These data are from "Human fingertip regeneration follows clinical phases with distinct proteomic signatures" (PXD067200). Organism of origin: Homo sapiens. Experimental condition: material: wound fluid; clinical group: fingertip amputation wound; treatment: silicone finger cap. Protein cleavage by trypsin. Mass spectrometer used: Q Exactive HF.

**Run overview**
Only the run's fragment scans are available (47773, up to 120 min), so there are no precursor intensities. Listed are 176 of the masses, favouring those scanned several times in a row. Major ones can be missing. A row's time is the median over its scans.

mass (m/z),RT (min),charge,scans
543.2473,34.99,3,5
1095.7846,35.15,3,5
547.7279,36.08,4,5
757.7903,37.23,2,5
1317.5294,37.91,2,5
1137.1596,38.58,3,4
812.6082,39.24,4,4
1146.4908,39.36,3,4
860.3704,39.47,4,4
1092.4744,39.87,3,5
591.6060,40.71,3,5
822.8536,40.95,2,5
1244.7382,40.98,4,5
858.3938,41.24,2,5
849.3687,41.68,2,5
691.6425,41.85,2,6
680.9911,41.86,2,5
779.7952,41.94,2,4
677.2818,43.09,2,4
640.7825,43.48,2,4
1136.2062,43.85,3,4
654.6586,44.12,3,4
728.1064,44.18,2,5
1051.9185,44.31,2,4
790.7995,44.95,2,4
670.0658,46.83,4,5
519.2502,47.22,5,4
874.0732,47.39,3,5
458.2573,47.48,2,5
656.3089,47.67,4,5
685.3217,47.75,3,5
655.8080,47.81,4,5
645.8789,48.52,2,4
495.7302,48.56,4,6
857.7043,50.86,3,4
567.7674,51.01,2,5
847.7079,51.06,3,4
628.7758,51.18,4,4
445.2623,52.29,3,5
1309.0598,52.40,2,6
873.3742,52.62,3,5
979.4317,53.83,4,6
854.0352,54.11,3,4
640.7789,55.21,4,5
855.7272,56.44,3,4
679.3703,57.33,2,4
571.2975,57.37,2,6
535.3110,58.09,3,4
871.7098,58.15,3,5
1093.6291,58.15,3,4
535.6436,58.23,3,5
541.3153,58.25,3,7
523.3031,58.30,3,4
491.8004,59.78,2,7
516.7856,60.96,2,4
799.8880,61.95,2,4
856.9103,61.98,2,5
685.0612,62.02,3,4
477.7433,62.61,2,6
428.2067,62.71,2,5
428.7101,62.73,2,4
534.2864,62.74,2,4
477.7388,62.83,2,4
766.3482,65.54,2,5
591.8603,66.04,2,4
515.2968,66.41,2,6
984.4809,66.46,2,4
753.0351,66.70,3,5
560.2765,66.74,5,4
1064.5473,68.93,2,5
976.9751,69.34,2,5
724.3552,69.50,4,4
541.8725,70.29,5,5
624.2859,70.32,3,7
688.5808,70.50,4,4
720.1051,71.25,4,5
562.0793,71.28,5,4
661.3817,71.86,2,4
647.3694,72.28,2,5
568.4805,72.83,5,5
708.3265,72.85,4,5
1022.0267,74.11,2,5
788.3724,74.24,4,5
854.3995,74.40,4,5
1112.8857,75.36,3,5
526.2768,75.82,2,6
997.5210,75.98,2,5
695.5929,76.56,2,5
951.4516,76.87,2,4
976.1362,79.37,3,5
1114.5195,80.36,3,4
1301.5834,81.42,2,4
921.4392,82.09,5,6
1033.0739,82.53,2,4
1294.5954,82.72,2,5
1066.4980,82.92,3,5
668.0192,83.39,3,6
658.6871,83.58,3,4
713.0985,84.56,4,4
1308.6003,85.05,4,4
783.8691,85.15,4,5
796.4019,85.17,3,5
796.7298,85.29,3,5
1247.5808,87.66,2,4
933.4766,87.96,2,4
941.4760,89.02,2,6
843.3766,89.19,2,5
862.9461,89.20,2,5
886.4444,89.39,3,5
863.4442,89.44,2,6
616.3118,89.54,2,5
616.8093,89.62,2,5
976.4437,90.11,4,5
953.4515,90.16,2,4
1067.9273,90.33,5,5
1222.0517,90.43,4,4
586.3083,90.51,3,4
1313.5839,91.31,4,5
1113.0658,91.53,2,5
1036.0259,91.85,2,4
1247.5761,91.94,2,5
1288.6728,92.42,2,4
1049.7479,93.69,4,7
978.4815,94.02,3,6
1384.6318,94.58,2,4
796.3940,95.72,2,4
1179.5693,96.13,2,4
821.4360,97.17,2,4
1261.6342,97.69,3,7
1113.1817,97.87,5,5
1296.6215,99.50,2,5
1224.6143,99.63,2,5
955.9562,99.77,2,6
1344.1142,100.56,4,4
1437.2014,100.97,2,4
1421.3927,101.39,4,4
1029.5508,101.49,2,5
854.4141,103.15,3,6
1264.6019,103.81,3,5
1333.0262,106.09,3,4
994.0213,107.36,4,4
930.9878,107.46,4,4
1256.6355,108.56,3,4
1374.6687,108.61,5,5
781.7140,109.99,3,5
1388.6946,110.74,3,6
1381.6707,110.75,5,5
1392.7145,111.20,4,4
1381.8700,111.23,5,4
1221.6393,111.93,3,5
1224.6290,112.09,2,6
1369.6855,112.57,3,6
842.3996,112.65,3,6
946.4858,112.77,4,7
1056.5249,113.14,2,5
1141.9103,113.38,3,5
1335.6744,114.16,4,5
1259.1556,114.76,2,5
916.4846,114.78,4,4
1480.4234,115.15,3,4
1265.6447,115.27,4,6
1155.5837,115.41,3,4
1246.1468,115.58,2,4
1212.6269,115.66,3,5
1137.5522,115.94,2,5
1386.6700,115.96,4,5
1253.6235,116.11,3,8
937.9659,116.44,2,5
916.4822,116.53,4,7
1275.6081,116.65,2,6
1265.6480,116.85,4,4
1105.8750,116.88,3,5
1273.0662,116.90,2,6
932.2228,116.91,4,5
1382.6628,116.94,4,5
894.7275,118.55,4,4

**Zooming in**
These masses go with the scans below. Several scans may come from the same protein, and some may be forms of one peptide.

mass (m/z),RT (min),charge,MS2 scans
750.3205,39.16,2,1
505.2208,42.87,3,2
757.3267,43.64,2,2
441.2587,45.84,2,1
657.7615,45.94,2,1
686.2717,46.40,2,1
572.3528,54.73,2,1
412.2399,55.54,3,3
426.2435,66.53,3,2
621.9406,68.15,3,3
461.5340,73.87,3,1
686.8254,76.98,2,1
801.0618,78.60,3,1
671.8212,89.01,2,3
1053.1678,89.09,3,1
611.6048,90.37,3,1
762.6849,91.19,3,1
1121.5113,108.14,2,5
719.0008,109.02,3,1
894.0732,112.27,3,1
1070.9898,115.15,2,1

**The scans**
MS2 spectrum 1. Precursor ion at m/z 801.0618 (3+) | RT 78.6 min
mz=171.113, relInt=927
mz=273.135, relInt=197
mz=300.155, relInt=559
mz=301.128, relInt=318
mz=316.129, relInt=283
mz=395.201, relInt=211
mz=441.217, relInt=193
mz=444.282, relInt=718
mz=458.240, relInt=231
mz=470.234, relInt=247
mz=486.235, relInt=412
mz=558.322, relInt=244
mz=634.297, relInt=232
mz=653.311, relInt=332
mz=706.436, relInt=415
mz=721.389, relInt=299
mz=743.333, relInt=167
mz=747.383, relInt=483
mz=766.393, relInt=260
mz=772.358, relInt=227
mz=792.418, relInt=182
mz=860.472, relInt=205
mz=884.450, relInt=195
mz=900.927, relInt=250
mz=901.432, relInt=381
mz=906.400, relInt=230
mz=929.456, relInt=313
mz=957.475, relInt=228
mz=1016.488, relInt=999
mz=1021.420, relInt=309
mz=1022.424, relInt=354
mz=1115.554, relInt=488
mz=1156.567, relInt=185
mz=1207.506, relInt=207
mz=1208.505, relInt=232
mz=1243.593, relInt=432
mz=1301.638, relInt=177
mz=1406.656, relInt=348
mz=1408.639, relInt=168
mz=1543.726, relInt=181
Annotated peaks: {"y4": 444.282, "y5": 558.322, "y6": 721.389, "y7": 884.450, "b2": 171.113, "b3": 300.155, "b4": 486.235, "a4": 458.240}
Possible identities:
#1 GLEWIGSIYYSGSTYYNPSLK isolated at M+3	90%
Source protein: Immunoglobulin heavy variable 4-39 (IGHV4-39, P01824)

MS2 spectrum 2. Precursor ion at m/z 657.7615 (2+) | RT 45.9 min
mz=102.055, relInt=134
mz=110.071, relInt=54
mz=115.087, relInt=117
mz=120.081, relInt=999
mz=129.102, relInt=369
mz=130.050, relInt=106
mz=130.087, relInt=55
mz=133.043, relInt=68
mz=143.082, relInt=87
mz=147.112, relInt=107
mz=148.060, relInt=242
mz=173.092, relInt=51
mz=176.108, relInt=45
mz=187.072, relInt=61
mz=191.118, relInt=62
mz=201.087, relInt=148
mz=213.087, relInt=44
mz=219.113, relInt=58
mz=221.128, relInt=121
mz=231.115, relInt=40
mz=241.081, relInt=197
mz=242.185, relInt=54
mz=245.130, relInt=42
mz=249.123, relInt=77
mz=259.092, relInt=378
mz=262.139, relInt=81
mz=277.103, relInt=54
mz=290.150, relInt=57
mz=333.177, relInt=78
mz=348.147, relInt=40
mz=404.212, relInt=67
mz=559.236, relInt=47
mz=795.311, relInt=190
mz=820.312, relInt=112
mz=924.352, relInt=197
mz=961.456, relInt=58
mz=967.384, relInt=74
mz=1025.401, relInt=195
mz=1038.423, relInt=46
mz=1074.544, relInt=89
Annotated peaks: {"y1": 148.060, "y2": 277.103, "b2": 187.072, "b5": 559.236, "b7": 820.312, "b8": 967.384, "b9": 1038.423, "y1-H2O": 130.050, "y2-H2O": 259.092, "AE-CO internal": 173.092, "FA-CO internal": 191.118, "AE internal": 201.087, "FA internal": 219.113, "Imm-E": 102.055, "Imm-F": 120.081, "Imm-C(cam)": 133.043}
Possible identities:
#1 ADDKETC(cam)FAEE	99%
Source protein: Albumin (ALB, P02768)

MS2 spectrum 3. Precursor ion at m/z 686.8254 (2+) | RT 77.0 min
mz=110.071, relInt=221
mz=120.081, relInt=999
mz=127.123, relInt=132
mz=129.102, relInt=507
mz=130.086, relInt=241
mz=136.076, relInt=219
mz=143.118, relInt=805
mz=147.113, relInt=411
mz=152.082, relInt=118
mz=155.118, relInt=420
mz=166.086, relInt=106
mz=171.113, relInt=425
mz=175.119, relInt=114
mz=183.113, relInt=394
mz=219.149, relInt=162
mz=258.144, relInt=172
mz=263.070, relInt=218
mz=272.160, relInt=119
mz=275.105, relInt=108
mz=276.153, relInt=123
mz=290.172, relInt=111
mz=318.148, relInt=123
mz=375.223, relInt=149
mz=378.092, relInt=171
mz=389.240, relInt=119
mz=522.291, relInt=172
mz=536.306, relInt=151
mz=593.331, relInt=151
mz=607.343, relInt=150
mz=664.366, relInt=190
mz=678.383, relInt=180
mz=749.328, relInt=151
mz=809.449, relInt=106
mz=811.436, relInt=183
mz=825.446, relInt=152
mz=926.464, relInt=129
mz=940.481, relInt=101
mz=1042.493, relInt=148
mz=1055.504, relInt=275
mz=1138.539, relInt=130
Annotated peaks: no assignments
Possible identities: unassigned

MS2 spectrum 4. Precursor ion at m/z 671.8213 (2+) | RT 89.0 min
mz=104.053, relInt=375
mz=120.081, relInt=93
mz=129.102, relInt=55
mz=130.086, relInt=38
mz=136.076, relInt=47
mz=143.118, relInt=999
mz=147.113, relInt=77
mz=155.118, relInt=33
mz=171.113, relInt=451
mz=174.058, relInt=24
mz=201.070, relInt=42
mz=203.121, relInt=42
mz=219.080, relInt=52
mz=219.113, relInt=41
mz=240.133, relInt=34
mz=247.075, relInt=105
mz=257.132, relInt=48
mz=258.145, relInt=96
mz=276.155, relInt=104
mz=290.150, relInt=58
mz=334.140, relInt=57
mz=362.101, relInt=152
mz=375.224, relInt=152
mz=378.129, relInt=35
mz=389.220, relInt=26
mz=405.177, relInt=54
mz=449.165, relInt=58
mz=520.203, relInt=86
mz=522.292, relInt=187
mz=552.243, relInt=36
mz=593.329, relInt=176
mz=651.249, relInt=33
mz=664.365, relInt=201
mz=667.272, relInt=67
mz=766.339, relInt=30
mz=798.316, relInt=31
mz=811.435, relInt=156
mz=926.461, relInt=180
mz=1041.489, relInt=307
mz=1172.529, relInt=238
Annotated peaks: {"y1": 147.113, "y2": 276.155, "y3": 375.224, "y4": 522.292, "y5": 593.329, "y6": 664.365, "y7": 811.435, "y8": 926.461, "y9": 1041.489, "y10": 1172.529, "b2": 171.113, "y1-H2O": 129.102, "y1-NH3": 130.086, "y2-H2O": 258.145, "a2": 143.118, "MD-CO internal": 219.080, "FA internal": 219.113, "MD internal": 247.075, "FAA internal": 290.150, "DFA internal": 334.140, "MDD internal": 362.101, "DDF internal": 378.129, "AAFV internal": 389.220, "DFAA internal": 405.177, "DDFA internal": 449.165, "Imm-M": 104.053, "Imm-F": 120.081}
Possible identities:
#1 AVMDDFAAFVEK	99%
Source protein: Albumin (ALB, P02768)

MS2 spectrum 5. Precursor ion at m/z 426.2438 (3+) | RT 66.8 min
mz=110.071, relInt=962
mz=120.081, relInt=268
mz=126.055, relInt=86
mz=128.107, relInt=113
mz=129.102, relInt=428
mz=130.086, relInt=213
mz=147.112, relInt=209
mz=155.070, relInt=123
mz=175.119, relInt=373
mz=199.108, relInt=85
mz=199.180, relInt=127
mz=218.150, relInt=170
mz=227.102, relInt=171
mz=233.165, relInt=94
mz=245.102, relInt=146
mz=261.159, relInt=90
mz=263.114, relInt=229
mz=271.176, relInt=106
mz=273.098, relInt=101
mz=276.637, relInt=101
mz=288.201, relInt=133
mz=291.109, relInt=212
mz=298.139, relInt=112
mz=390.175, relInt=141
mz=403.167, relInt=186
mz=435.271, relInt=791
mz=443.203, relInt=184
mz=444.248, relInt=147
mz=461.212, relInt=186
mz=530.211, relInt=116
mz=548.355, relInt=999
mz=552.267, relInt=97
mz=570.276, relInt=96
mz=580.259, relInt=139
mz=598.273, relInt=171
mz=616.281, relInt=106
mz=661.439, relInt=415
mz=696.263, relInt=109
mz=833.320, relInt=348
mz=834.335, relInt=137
Annotated peaks: {"y1": 175.119, "y2": 288.201, "y3": 435.271, "y4": 548.355, "y5": 661.439, "b5": 616.281, "y2-NH3": 271.176, "b2-H2O": 291.109, "b3-H2O": 390.175, "b4-H2O": 461.212, "b5-H2O": 598.273, "LF-CO internal": 233.165, "LF internal": 261.159, "Imm-H": 110.071, "Imm-F": 120.081}
Possible identities:
#1 (ac)-EHVAHLLFLR	55%
Source protein: Alpha-1-acid glycoprotein 2 (ORM2, P19652), if the peptide is right

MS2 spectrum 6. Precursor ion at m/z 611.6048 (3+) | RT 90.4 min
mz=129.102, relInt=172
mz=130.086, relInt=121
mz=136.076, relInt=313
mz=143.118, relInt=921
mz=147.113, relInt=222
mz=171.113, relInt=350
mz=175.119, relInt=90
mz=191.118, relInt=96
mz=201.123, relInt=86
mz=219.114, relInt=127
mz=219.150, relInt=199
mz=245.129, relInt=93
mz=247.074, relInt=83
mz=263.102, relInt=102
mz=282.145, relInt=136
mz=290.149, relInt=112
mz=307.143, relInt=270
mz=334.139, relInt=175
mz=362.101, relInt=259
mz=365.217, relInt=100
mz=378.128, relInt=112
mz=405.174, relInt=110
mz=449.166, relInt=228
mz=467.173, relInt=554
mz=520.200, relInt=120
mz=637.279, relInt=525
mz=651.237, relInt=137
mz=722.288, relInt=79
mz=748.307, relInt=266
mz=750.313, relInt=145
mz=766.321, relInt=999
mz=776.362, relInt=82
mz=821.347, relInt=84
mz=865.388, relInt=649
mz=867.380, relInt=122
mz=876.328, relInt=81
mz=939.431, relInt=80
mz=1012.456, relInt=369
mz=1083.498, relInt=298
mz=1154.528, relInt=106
Compared with scan 4, the neutral mass is about 490.16 Da heavier. Recurring here: that scan's b2 and y1. Moved by the same mass: that scan's y2 to 766.321 (y5 here), y3 to 865.388 (y6 here), y4 to 1012.456 (y7 here), y5 to 1083.498 (y8 here), y6 to 1154.528 (y9 here).
Annotated peaks: {"y1": 147.113, "y2": 307.143, "y3": 467.173, "y4": 637.279, "y5": 766.321, "y6": 865.388, "y7": 1012.456, "y8": 1083.498, "y9": 1154.528, "b2": 171.113, "b7": 750.313, "b8": 821.347, "y1-H2O": 129.102, "y1-NH3": 130.086, "y3-H2O": 449.166, "y5-H2O": 748.307, "a2": 143.118, "FA-CO internal": 191.118, "FA internal": 219.114, "MD internal": 247.074, "DF internal": 263.102, "FAA internal": 290.149, "DFA internal": 334.139, "MDD internal": 362.101, "DDF internal": 378.128, "DFAA internal": 405.174}
Possible identities:
#1 AVMDDFAAFVEK(ac)C(cam)C(cam)K	90%
Source protein: Albumin (ALB, P02768)

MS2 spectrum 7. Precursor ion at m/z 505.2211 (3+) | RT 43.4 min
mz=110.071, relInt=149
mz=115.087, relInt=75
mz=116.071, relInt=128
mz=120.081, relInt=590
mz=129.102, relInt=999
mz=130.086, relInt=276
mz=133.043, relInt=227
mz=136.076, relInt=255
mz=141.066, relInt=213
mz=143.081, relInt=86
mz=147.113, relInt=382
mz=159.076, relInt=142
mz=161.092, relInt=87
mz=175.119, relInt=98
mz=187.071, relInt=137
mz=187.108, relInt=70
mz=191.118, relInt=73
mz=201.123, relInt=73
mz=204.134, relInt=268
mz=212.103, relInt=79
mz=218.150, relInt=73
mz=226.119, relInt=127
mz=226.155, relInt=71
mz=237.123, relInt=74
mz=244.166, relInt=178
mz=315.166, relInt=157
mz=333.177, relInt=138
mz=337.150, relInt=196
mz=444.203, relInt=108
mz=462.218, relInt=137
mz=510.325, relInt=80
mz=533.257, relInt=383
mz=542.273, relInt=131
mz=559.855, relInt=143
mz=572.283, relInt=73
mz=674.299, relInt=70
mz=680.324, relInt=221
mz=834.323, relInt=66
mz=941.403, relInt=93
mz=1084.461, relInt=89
Annotated peaks: {"y1": 147.113, "y2": 204.134, "y3": 333.177, "y4": 462.218, "y5": 533.257, "y6": 680.324, "y8": 941.403, "y9": 1084.461, "b2": 187.071, "b6": 674.299, "b7": 834.323, "y1-H2O": 129.102, "y1-NH3": 130.086, "y2-NH3": 187.108, "y3-H2O": 315.166, "a2": 159.076, "Imm-F": 120.081, "Imm-C(cam)": 133.043}
Possible identities:
#1 ADDKE(me)TC(cam)FAEEGK	85%
Source protein: Albumin (ALB, P02768)

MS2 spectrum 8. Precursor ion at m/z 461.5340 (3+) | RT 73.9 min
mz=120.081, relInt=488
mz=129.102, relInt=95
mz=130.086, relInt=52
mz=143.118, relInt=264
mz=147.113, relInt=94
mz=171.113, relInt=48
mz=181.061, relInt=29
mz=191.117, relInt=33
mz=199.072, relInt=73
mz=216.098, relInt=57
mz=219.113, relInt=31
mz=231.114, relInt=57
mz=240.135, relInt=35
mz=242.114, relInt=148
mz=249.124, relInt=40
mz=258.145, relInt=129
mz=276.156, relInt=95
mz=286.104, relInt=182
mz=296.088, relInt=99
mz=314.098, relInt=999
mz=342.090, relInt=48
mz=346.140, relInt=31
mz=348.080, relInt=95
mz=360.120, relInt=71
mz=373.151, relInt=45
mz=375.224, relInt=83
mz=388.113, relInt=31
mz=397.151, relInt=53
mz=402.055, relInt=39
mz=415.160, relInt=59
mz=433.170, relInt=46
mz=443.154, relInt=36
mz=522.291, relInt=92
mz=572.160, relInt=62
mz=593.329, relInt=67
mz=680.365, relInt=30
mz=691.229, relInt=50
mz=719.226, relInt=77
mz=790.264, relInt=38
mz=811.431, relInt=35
Against scan 4, the neutral mass is about 39.95 Da heavier. The peaks in common include scan 4's b2, y1, y2, y3, y4, y5 and y7.
Annotated peaks: {"y1": 147.113, "y2": 276.156, "y3": 375.224, "y4": 522.291, "y5": 593.329, "y7": 811.431, "b2": 171.113, "b4": 433.170, "b5": 572.160, "b6": 719.226, "b7": 790.264, "y1-H2O": 129.102, "y1-NH3": 130.086, "y2-H2O": 258.145, "b4-H2O": 415.160, "a2": 143.118, "a6": 691.229, "FA-CO internal": 191.117, "FA internal": 219.113, "M(ox)DD(al) internal": 402.055, "Imm-F": 120.081}
Possible identities:
#1 AVM(ox)DDFAAFVEK with an aluminium ion in place of three protons (+23.958 Da); the site is not settled	90%
Source protein: Albumin (ALB, P02768)

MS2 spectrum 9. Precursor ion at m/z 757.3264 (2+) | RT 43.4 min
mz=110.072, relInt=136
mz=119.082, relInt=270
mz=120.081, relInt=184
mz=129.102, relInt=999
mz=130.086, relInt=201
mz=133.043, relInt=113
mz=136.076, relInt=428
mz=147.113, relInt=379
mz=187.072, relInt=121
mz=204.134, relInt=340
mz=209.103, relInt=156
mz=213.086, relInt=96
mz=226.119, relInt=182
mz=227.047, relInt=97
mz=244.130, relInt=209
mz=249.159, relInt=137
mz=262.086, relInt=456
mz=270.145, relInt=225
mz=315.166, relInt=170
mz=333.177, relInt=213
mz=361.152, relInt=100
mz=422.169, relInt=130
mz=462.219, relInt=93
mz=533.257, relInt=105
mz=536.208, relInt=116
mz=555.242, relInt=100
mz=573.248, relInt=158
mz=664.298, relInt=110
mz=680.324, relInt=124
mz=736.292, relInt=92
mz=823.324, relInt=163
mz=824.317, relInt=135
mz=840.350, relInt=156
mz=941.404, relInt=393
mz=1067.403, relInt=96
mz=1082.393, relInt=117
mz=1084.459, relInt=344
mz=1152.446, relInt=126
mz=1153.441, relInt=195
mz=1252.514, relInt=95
Same neutral mass as scan 7, at another charge and at about the same time. Shared peaks include that scan's y1, y2, y3, y4, y5, y6, y8 and y9.
Annotated peaks: {"y1": 147.113, "y2": 204.134, "y3": 333.177, "y4": 462.219, "y5": 533.257, "y6": 680.324, "y7": 840.350, "y8": 941.404, "y9": 1084.459, "y11++": 664.298, "b2": 187.072, "b5": 573.248, "y1-H2O": 129.102, "y1-NH3": 130.086, "y3-H2O": 315.166, "y7-NH3": 823.324, "b5-H2O": 555.242, "DK internal": 244.130, "TC(cam) internal": 262.086, "Imm-F": 120.081, "Imm-C(cam)": 133.043}
Possible identities:
#1 ADDKE(me)TC(cam)FAEEGK	90%
Source protein: Albumin (ALB, P02768)

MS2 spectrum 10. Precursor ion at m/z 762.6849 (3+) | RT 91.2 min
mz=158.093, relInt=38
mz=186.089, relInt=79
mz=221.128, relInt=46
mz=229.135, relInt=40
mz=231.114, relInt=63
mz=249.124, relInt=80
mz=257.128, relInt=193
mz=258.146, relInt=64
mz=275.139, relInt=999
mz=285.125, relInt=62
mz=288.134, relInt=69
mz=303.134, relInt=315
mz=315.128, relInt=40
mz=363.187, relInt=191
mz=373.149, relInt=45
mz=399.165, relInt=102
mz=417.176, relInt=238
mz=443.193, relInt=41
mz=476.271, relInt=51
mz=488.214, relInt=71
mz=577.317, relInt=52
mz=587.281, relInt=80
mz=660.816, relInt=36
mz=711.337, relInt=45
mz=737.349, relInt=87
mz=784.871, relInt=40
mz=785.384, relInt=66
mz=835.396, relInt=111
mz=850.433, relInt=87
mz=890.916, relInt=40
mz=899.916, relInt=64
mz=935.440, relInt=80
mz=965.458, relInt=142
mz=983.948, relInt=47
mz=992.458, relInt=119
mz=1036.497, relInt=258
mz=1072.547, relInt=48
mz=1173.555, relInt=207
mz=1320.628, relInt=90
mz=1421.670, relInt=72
Annotated peaks: {"y3": 363.187, "y4": 476.271, "y5": 577.317, "y6": 737.349, "y7": 850.433, "y8": 965.458, "y9": 1036.497, "y10": 1173.555, "y10++": 587.281, "y11": 1320.628, "y11++": 660.816, "y12": 1421.670, "y12++": 711.337, "y13++": 784.871, "y14++": 835.396, "y15++": 899.916, "y16++": 935.440, "y17++": 992.458, "b2": 303.134, "b3": 417.176, "b4": 488.214, "y2-H2O": 258.146, "y15-H2O++": 890.916, "y17-NH3++": 983.948, "b2-H2O": 285.125, "b3-H2O": 399.165, "a2": 275.139, "NA-CO internal": 158.093, "NA internal": 186.089, "TF-CO internal": 221.128, "TF-H2O internal": 231.114, "TF internal": 249.124, "NAE internal": 315.128}
Possible identities:
#1 (+26)-EFNAETFTFHADIC(cam)TLSEK	85%
Source protein: Albumin (ALB, P02768)

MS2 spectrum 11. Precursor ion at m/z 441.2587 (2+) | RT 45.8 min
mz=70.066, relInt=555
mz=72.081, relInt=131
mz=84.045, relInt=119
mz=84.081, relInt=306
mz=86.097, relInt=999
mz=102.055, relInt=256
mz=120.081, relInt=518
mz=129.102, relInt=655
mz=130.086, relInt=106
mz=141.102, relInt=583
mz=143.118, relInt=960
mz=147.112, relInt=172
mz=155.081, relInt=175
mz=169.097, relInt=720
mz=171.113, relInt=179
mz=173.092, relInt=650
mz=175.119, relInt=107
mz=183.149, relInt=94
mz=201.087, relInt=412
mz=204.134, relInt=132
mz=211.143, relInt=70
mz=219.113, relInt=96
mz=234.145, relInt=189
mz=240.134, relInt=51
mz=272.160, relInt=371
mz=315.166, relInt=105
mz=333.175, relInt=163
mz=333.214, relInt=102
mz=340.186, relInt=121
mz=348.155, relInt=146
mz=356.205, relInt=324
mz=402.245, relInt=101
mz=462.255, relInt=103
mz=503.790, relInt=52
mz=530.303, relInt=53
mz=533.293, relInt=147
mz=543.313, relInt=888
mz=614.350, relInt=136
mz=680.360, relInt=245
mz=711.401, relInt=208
Annotated peaks: {"y1": 147.112, "y5": 543.313, "y5++": 272.160, "y6": 614.350, "y7": 711.401, "y7++": 356.205, "y1-H2O": 129.102, "y1-NH3": 130.086, "a1": 143.118, "Imm-P": 70.066, "Imm-K-NH3": 84.081}
Possible identities:
#1 K(ac)PAPTTPK	60%
#2 (ac)-KPAPTTPK	30%
The peaks do not settle the modification site.
Source protein: Proteoglycan 4 (PRG4, Q92954)

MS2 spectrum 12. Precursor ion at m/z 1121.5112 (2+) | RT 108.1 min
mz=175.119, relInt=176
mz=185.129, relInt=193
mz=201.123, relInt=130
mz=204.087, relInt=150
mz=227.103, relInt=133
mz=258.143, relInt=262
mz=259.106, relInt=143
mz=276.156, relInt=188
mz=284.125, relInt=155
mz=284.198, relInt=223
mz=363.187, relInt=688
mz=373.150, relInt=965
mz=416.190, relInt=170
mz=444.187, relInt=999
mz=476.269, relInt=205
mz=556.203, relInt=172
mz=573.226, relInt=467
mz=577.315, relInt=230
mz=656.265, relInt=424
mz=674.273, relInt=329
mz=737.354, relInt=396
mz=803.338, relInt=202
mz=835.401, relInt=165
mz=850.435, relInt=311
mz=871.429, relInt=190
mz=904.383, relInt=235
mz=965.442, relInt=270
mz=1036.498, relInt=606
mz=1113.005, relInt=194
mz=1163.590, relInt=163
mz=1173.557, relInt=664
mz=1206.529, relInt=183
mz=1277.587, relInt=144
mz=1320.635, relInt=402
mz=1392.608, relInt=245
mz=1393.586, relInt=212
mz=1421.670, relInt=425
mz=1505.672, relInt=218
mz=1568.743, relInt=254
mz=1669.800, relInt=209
Relative to scan 10, the neutral mass is about 44.03 Da lighter. Recurring here: scan 10's y6, y7, y8, y9, y10, y11, y12 and y14++.
Annotated peaks: {"y2": 276.156, "y3": 363.187, "y4": 476.269, "y5": 577.315, "y6": 737.354, "y7": 850.435, "y8": 965.442, "y9": 1036.498, "y10": 1173.557, "y11": 1320.635, "y12": 1421.670, "y13": 1568.743, "y14": 1669.800, "y14++": 835.401, "b5": 573.226, "b6": 674.273, "b10": 1206.529, "b12": 1392.608, "b13": 1505.672, "y2-H2O": 258.143, "b2-H2O": 259.106, "b3-H2O": 373.150, "b4-H2O": 444.187, "b5-NH3": 556.203, "b6-H2O": 656.265, "b7-H2O": 803.338, "b8-H2O": 904.383, "p-NH3++": 1113.005, "LS internal": 201.123, "AE(-h2o)T internal": 284.125}
Possible identities:
#1 EFNAE(-h2o)TFTFHADIC(cam)TLSEK	65%
#2 E(-h2o)FNAETFTFHADIC(cam)TLSEK	20%
The peaks do not settle the modification site.
Source protein: Albumin (ALB, P02768)

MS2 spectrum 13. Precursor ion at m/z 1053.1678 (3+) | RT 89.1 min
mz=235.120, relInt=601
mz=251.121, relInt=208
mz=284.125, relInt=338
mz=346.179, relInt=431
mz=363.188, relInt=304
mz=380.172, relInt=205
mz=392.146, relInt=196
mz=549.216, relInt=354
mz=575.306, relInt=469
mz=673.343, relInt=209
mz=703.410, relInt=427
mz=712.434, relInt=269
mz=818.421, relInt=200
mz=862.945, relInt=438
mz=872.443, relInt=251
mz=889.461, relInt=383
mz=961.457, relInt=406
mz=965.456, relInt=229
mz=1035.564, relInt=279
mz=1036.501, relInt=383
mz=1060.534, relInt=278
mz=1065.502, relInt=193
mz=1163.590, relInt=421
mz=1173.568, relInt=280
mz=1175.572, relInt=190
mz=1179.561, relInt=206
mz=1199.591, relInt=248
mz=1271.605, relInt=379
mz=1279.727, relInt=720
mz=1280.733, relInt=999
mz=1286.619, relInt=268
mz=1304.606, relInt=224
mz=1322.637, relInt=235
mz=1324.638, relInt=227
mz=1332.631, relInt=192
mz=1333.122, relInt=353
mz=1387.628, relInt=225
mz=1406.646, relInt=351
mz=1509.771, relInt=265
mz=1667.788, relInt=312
Annotated peaks: {"y5": 575.306, "y6": 703.410, "y7": 818.421, "y8": 889.461, "y10": 1199.591, "y11": 1286.619, "y18++": 1065.502, "y20++": 1179.561, "y22++": 1304.606, "y23++": 1333.122, "y24++": 1406.646, "b3": 346.179, "y8-NH3": 872.443}
Possible identities:
#1 TLMFGSYLDDEKN(deam)WGLSFYADKPETTK	80%
Source protein: Alpha-1-acid glycoprotein 2 (ORM2, P19652), if the peptide is right

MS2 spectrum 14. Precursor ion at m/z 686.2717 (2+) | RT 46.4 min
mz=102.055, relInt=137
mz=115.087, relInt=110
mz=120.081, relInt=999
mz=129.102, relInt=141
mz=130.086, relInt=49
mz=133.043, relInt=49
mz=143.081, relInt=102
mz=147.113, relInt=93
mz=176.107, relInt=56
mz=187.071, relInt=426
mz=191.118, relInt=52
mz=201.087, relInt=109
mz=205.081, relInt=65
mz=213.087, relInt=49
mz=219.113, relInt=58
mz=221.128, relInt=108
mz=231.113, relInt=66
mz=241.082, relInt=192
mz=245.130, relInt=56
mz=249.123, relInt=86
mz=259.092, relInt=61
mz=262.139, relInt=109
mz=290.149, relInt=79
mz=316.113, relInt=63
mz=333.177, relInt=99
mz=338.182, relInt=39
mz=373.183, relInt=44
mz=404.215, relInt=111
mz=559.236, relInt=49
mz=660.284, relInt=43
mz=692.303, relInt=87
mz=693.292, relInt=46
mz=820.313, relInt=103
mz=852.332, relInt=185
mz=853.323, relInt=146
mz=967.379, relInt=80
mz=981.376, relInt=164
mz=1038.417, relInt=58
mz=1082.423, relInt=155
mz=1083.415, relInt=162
Compared with scan 2, the neutral mass is about 57.02 Da heavier. Recurring here: that scan's b2, b5, b7, b8 and b9. Moved by the same mass: that scan's y1 to 205.081 (y2 here).
Annotated peaks: {"y2": 205.081, "b2": 187.071, "b5": 559.236, "b6": 660.284, "b7": 820.313, "b8": 967.379, "b9": 1038.417, "y3-H2O": 316.113, "Imm-E": 102.055, "Imm-F": 120.081, "Imm-C(cam)": 133.043}
Possible identities:
#1 ADDKETC(cam)FAEEG	99%
Source protein: Albumin (ALB, P02768)

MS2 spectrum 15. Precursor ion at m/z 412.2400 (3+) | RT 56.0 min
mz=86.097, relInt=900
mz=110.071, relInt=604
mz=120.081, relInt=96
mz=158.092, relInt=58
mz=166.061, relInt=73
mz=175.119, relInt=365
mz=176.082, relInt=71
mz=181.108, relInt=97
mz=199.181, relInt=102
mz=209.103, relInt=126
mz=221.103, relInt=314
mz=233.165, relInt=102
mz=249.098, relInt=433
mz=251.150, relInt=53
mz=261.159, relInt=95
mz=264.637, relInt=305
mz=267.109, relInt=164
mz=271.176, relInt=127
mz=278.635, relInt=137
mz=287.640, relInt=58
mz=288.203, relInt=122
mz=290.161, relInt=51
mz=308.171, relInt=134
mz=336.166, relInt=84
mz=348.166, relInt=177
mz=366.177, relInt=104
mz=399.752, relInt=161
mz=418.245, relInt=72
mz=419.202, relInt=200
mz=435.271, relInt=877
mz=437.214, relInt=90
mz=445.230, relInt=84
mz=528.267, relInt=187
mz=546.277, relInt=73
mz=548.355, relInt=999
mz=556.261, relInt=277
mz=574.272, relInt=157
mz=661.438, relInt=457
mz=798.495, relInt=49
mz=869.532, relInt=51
Annotated peaks: {"y1": 175.119, "y2": 288.203, "y3": 435.271, "y4": 548.355, "y5": 661.438, "y6": 798.495, "y6++": 399.752, "y7": 869.532, "b2": 267.109, "b3": 366.177, "b4": 437.214, "b5": 574.272, "b5++": 287.640, "y1-NH3": 158.092, "y2-NH3": 271.176, "y3-NH3": 418.245, "b2-H2O": 249.098, "b3-H2O": 348.166, "b4-H2O": 419.202, "b5-H2O": 556.261, "b5-H2O++": 278.635, "a5": 546.277, "AH-CO internal": 181.108, "AH internal": 209.103, "LF-CO internal": 233.165, "HL internal": 251.150, "LF internal": 261.159, "HVA internal": 308.171, "HVAH internal": 445.230, "Imm-L/I": 86.097, "Imm-H": 110.071, "Imm-F": 120.081}
Possible identities:
#1 EHVAHLLFLR	99%
Source protein: Alpha-1-acid glycoprotein 2 (ORM2, P19652)

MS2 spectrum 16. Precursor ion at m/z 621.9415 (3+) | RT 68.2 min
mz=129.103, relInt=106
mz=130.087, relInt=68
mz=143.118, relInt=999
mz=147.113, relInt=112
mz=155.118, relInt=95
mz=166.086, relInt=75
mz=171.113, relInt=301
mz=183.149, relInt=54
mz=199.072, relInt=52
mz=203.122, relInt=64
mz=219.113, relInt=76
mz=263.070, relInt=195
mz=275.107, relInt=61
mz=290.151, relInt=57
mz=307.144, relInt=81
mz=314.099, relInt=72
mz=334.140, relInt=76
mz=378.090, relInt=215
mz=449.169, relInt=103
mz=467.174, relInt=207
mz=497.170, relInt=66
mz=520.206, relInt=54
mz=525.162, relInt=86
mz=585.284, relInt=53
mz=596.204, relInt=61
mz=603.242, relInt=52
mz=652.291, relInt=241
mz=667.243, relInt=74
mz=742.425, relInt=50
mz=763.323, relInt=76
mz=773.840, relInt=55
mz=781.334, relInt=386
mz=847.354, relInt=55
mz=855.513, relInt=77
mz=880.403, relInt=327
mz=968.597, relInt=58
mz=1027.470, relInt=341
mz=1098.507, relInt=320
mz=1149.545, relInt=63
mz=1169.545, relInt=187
Compared with scan 6, the neutral mass is about 31.01 Da heavier. The peaks in common include scan 6's b2, y1, y2 and y3.
Annotated peaks: {"y1": 147.113, "y2": 307.144, "y3": 467.174, "y4": 652.291, "y5": 781.334, "y6": 880.403, "y7": 1027.470, "y8": 1098.507, "y9": 1169.545, "y12++": 773.840, "y13++": 847.354, "b2": 171.113, "y1-H2O": 129.103, "y1-NH3": 130.087, "y5-H2O": 763.323, "a2": 143.118, "a3": 290.151, "FA internal": 219.113, "M(ox)D internal": 263.070, "DFA internal": 334.140, "DDFA internal": 449.169, "M(ox)DDF internal": 525.162}
Possible identities:
#1 AVM(ox)DDFAAFVEK(cam)C(cam)C(cam)K	90%
Source protein: Albumin (ALB, P02768)

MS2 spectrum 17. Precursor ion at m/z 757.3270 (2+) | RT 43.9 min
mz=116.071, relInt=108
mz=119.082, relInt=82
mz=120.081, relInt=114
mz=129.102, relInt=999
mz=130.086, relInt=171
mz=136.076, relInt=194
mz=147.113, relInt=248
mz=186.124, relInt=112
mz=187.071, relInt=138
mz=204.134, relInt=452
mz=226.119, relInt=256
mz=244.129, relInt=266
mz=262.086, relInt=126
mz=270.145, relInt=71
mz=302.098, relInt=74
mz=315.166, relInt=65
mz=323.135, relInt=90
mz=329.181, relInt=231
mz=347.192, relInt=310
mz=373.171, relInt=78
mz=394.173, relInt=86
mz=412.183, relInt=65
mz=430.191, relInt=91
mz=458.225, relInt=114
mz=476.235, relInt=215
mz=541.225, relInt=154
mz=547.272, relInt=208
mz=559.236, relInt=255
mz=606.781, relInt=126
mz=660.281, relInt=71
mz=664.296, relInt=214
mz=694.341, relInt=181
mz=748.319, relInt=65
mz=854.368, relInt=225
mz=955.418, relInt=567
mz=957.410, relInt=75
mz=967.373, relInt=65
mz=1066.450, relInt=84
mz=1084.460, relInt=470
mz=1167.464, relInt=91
Same precursor as scan 9. A modification may sit on another residue here, which would move the fragments between the two sites. The peaks in common include that scan's b2, y1, y2, y9 and y11++.
Annotated peaks: {"y1": 147.113, "y2": 204.134, "y3": 347.192, "y4": 476.235, "y5": 547.272, "y6": 694.341, "y7": 854.368, "y8": 955.418, "y9": 1084.460, "y10++": 606.781, "y11++": 664.296, "b2": 187.071, "b3": 302.098, "b4": 430.191, "b5": 559.236, "b6": 660.281, "b8": 967.373, "b10": 1167.464, "y1-H2O": 129.102, "y1-NH3": 130.086, "y2-H2O": 186.124, "y3-H2O": 329.181, "y4-H2O": 458.225, "y9-H2O": 1066.450, "b4-H2O": 412.183, "b5-H2O": 541.225, "p-H2O++": 748.319, "DK internal": 244.129, "TC(cam) internal": 262.086, "DKE internal": 373.171, "Imm-F": 120.081}
Possible identities:
#1 ADDKETC(cam)FAEE(me)GK	90%
Source protein: Albumin (ALB, P02768)

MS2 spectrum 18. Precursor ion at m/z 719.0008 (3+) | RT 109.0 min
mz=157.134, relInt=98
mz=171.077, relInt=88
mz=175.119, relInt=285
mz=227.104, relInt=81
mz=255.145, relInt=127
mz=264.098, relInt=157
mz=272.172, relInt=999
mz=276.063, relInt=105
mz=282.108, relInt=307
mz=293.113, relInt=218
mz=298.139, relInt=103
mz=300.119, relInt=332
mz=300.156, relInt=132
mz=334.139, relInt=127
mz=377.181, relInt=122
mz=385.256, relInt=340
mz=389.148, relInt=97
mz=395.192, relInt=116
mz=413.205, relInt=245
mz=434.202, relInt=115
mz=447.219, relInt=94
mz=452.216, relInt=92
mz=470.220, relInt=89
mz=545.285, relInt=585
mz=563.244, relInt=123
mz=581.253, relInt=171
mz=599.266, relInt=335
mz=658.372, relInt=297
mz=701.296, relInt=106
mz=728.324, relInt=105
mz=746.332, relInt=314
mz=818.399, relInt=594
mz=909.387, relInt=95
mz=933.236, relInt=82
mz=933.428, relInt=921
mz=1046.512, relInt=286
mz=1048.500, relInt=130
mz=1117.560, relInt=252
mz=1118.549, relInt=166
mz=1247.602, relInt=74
Annotated peaks: {"y1": 175.119, "y2": 272.172, "y3": 385.256, "y4": 545.285, "y5": 658.372, "y6": 818.399, "y7": 933.428, "y8": 1046.512, "y9": 1117.560, "b2": 300.119, "b3": 413.205, "b4": 470.220, "b5": 599.266, "b6": 746.332, "y2-NH3": 255.145, "b2-H2O": 282.108, "b3-H2O": 395.192, "b4-H2O": 452.216, "b5-H2O": 581.253, "b6-H2O": 728.324, "DC(cam) internal": 276.063, "YE internal": 293.113, "LGE internal": 300.156, "GEF internal": 334.139, "LDC(cam) internal": 389.148}
Possible identities:
#1 (ac)-EQLGEFYEALDC(cam)LC(cam)IPR	85%
Source protein: Alpha-1-acid glycoprotein 2 (ORM2, P19652)

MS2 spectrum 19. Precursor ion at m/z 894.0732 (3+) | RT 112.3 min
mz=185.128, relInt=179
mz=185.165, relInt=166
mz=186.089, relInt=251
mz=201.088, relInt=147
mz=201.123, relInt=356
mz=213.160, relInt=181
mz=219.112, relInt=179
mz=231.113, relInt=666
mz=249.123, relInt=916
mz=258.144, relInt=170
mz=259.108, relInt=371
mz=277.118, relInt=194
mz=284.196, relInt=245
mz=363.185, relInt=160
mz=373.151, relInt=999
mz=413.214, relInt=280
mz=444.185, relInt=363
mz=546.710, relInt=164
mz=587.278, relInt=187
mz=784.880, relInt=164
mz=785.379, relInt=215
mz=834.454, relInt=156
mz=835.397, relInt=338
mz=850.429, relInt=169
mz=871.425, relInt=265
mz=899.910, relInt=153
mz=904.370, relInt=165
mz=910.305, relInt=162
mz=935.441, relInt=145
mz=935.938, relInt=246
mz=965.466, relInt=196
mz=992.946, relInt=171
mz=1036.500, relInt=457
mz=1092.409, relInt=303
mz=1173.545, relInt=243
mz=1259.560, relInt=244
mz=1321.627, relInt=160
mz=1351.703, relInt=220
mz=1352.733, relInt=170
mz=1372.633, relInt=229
Annotated peaks: no assignments
Possible identities: no reliable match

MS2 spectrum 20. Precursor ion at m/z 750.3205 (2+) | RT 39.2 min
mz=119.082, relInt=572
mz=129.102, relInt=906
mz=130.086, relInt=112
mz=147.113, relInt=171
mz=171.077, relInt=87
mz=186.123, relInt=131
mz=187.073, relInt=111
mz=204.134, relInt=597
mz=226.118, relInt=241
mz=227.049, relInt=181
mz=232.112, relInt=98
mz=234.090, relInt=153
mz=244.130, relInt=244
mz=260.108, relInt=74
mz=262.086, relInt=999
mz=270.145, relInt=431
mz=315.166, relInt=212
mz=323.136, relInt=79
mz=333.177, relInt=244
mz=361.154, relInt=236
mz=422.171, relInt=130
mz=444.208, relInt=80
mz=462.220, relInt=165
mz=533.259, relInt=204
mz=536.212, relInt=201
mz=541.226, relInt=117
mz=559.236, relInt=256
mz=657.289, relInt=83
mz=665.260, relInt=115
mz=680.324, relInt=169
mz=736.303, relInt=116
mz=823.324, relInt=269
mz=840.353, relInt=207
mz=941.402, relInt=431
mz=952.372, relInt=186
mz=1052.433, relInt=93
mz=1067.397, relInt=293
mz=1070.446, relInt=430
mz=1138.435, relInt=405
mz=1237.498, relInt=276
Relative to scan 9, this peptide measures about 14.01 Da lighter. Shared peaks include that scan's y1, y2, y3, y4, y5, y6, y7 and y8. Moved by the same mass, divided by the ion's charge: scan 9's b5 to 559.236, y9 to 1070.446, y11++ to 657.289.
Annotated peaks: {"y1": 147.113, "y2": 204.134, "y3": 333.177, "y4": 462.220, "y5": 533.259, "y6": 680.324, "y7": 840.353, "y8": 941.402, "y9": 1070.446, "y11++": 657.289, "b2": 187.073, "b5": 559.236, "y1-H2O": 129.102, "y1-NH3": 130.086, "y2-H2O": 186.123, "y3-H2O": 315.166, "y4-H2O": 444.208, "y7-NH3": 823.324, "y9-H2O": 1052.433, "b5-H2O": 541.226}
Possible identities:
#1 ADDKETC(cam)FAEEGK	99%
Source protein: Albumin (ALB, P02768)
Probably mixed in: TC(cam)VADESAENC(cam)DK (2+, m/z 749.79): b2 262.086, b3 361.154, y3 422.171, y4 536.212, y5 665.260, y8 952.372, y9 1067.397, y10 1138.435, y11 1237.498

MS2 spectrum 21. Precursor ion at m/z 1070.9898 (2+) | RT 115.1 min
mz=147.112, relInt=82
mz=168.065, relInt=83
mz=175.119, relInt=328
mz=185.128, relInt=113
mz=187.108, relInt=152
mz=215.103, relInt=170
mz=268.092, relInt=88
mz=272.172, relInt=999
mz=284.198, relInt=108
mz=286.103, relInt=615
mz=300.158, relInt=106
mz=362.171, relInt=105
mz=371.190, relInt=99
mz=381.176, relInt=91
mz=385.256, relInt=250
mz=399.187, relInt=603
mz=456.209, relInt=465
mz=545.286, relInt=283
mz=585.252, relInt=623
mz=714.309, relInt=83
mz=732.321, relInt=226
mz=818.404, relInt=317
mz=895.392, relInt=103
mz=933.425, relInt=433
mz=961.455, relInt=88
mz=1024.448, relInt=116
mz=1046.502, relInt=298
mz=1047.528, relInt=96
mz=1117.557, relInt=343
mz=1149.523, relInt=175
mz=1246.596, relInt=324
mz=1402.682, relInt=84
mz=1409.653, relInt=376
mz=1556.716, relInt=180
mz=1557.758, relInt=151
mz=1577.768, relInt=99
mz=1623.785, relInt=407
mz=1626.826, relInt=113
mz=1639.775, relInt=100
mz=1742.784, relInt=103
Compared with scan 18, the neutral mass is about 14.02 Da lighter. Shared peaks include that scan's y1, y2, y3, y4, y6, y7, y8 and y9. Shifted by that mass: that scan's b2 to 286.103, b3 to 399.187, b4 to 456.209, b5 to 585.252, b6 to 732.321.
Annotated peaks: {"y1": 175.119, "y2": 272.172, "y3": 385.256, "y4": 545.286, "y6": 818.404, "y7": 933.425, "y8": 1046.502, "y9": 1117.557, "y10": 1246.596, "y11": 1409.653, "y12": 1556.716, "y14": 1742.784, "b2": 286.103, "b3": 399.187, "b4": 456.209, "b5": 585.252, "b6": 732.321, "b7": 895.392, "b2-H2O": 268.092, "b3-H2O": 381.176, "b6-H2O": 714.309, "a3": 371.190, "AL internal": 185.128, "LGE internal": 300.158}
Possible identities:
#1 (fo)-EQLGEFYEALDC(cam)LC(cam)IPR	90%
Source protein: Alpha-1-acid glycoprotein 2 (ORM2, P19652)

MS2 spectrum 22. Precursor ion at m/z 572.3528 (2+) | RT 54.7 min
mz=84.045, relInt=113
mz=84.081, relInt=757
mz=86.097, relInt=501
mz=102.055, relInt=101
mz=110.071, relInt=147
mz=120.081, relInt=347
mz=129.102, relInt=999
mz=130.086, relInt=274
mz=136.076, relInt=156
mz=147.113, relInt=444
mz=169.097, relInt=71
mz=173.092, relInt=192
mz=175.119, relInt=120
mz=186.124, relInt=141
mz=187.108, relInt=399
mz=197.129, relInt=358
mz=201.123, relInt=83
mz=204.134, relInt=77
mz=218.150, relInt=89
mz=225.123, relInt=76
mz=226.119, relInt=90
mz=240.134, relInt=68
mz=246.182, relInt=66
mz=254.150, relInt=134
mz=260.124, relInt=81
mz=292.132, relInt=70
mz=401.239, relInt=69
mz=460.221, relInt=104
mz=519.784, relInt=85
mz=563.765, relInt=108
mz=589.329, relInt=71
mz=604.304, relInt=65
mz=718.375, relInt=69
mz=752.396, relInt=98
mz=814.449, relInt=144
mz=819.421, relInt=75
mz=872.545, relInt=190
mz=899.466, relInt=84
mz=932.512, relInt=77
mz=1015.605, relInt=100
Annotated peaks: {"y1": 147.113, "y7": 872.545, "y8": 1015.605, "y1-H2O": 129.102, "y1-NH3": 130.086, "b2-H2O": 254.150, "Imm-E-H2O": 84.045, "Imm-K-NH3": 84.081, "Imm-L/I": 86.097, "Imm-E": 102.055}
Possible identities:
#1 KE(me)LKELLEK	40%
Source protein: Filaggrin (FLG, P20930), if the peptide is right

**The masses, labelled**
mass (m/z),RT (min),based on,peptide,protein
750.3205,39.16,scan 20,ADDKETC(cam)FAEEGK,ALB
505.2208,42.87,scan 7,ADDKE(me)TC(cam)FAEEGK,ALB
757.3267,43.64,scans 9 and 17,ADDKETC(cam)FAEE(me)GK,ALB
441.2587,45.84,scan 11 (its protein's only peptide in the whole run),K(ac)PAPTTPK (site uncertain),PRG4 (rests on one peptide)
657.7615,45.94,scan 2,ADDKETC(cam)FAEE,ALB
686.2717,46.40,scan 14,ADDKETC(cam)FAEEG,ALB
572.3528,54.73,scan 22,KE(me)LKELLEK (only a guess),"FLG, if the peptide is right"
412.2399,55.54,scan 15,EHVAHLLFLR,ORM2
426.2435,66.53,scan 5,(ac)-EHVAHLLFLR (uncertain),"ORM2, if the peptide is right"
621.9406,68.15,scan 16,AVM(ox)DDFAAFVEK(cam)C(cam)C(cam)K,ALB
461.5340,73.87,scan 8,"AVM(ox)DDFAAFVEK, carrying an aluminium ion in place of three protons (+23.958 Da) at an undetermined site",ALB
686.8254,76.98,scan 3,no label,-
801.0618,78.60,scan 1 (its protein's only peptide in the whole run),GLEWIGSIYYSGSTYYNPSLK isolated at M+3,IGHV4-39 (rests on one peptide)
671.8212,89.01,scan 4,AVMDDFAAFVEK,ALB
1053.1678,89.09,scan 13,TLMFGSYLDDEKN(deam)WGLSFYADKPETTK (uncertain),"ORM2, if the peptide is right"
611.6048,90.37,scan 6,AVMDDFAAFVEK(ac)C(cam)C(cam)K,ALB
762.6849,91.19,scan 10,(+26)-EFNAETFTFHADIC(cam)TLSEK,ALB
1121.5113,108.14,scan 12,EFNAE(-h2o)TFTFHADIC(cam)TLSEK (site uncertain),ALB
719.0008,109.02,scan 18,(ac)-EQLGEFYEALDC(cam)LC(cam)IPR,ORM2
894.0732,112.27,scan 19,no label,-
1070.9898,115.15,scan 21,(fo)-EQLGEFYEALDC(cam)LC(cam)IPR,ORM2

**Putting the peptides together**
- Scans 2, 4, 6, 7, 8, 9, 10, 12, 14, 16, 17 and 20: 6 peptides of Albumin (ALB, P02768). These scans cover residues 525-543 and 570-597 of its 609 residues.
- Scans 15, 18 and 21: 2 peptides of Alpha-1-acid glycoprotein 2 (ORM2, P19652). These scans cover residues 114-123 and 154-170 of its 201 residues. Scans 5 and 13 may belong here too.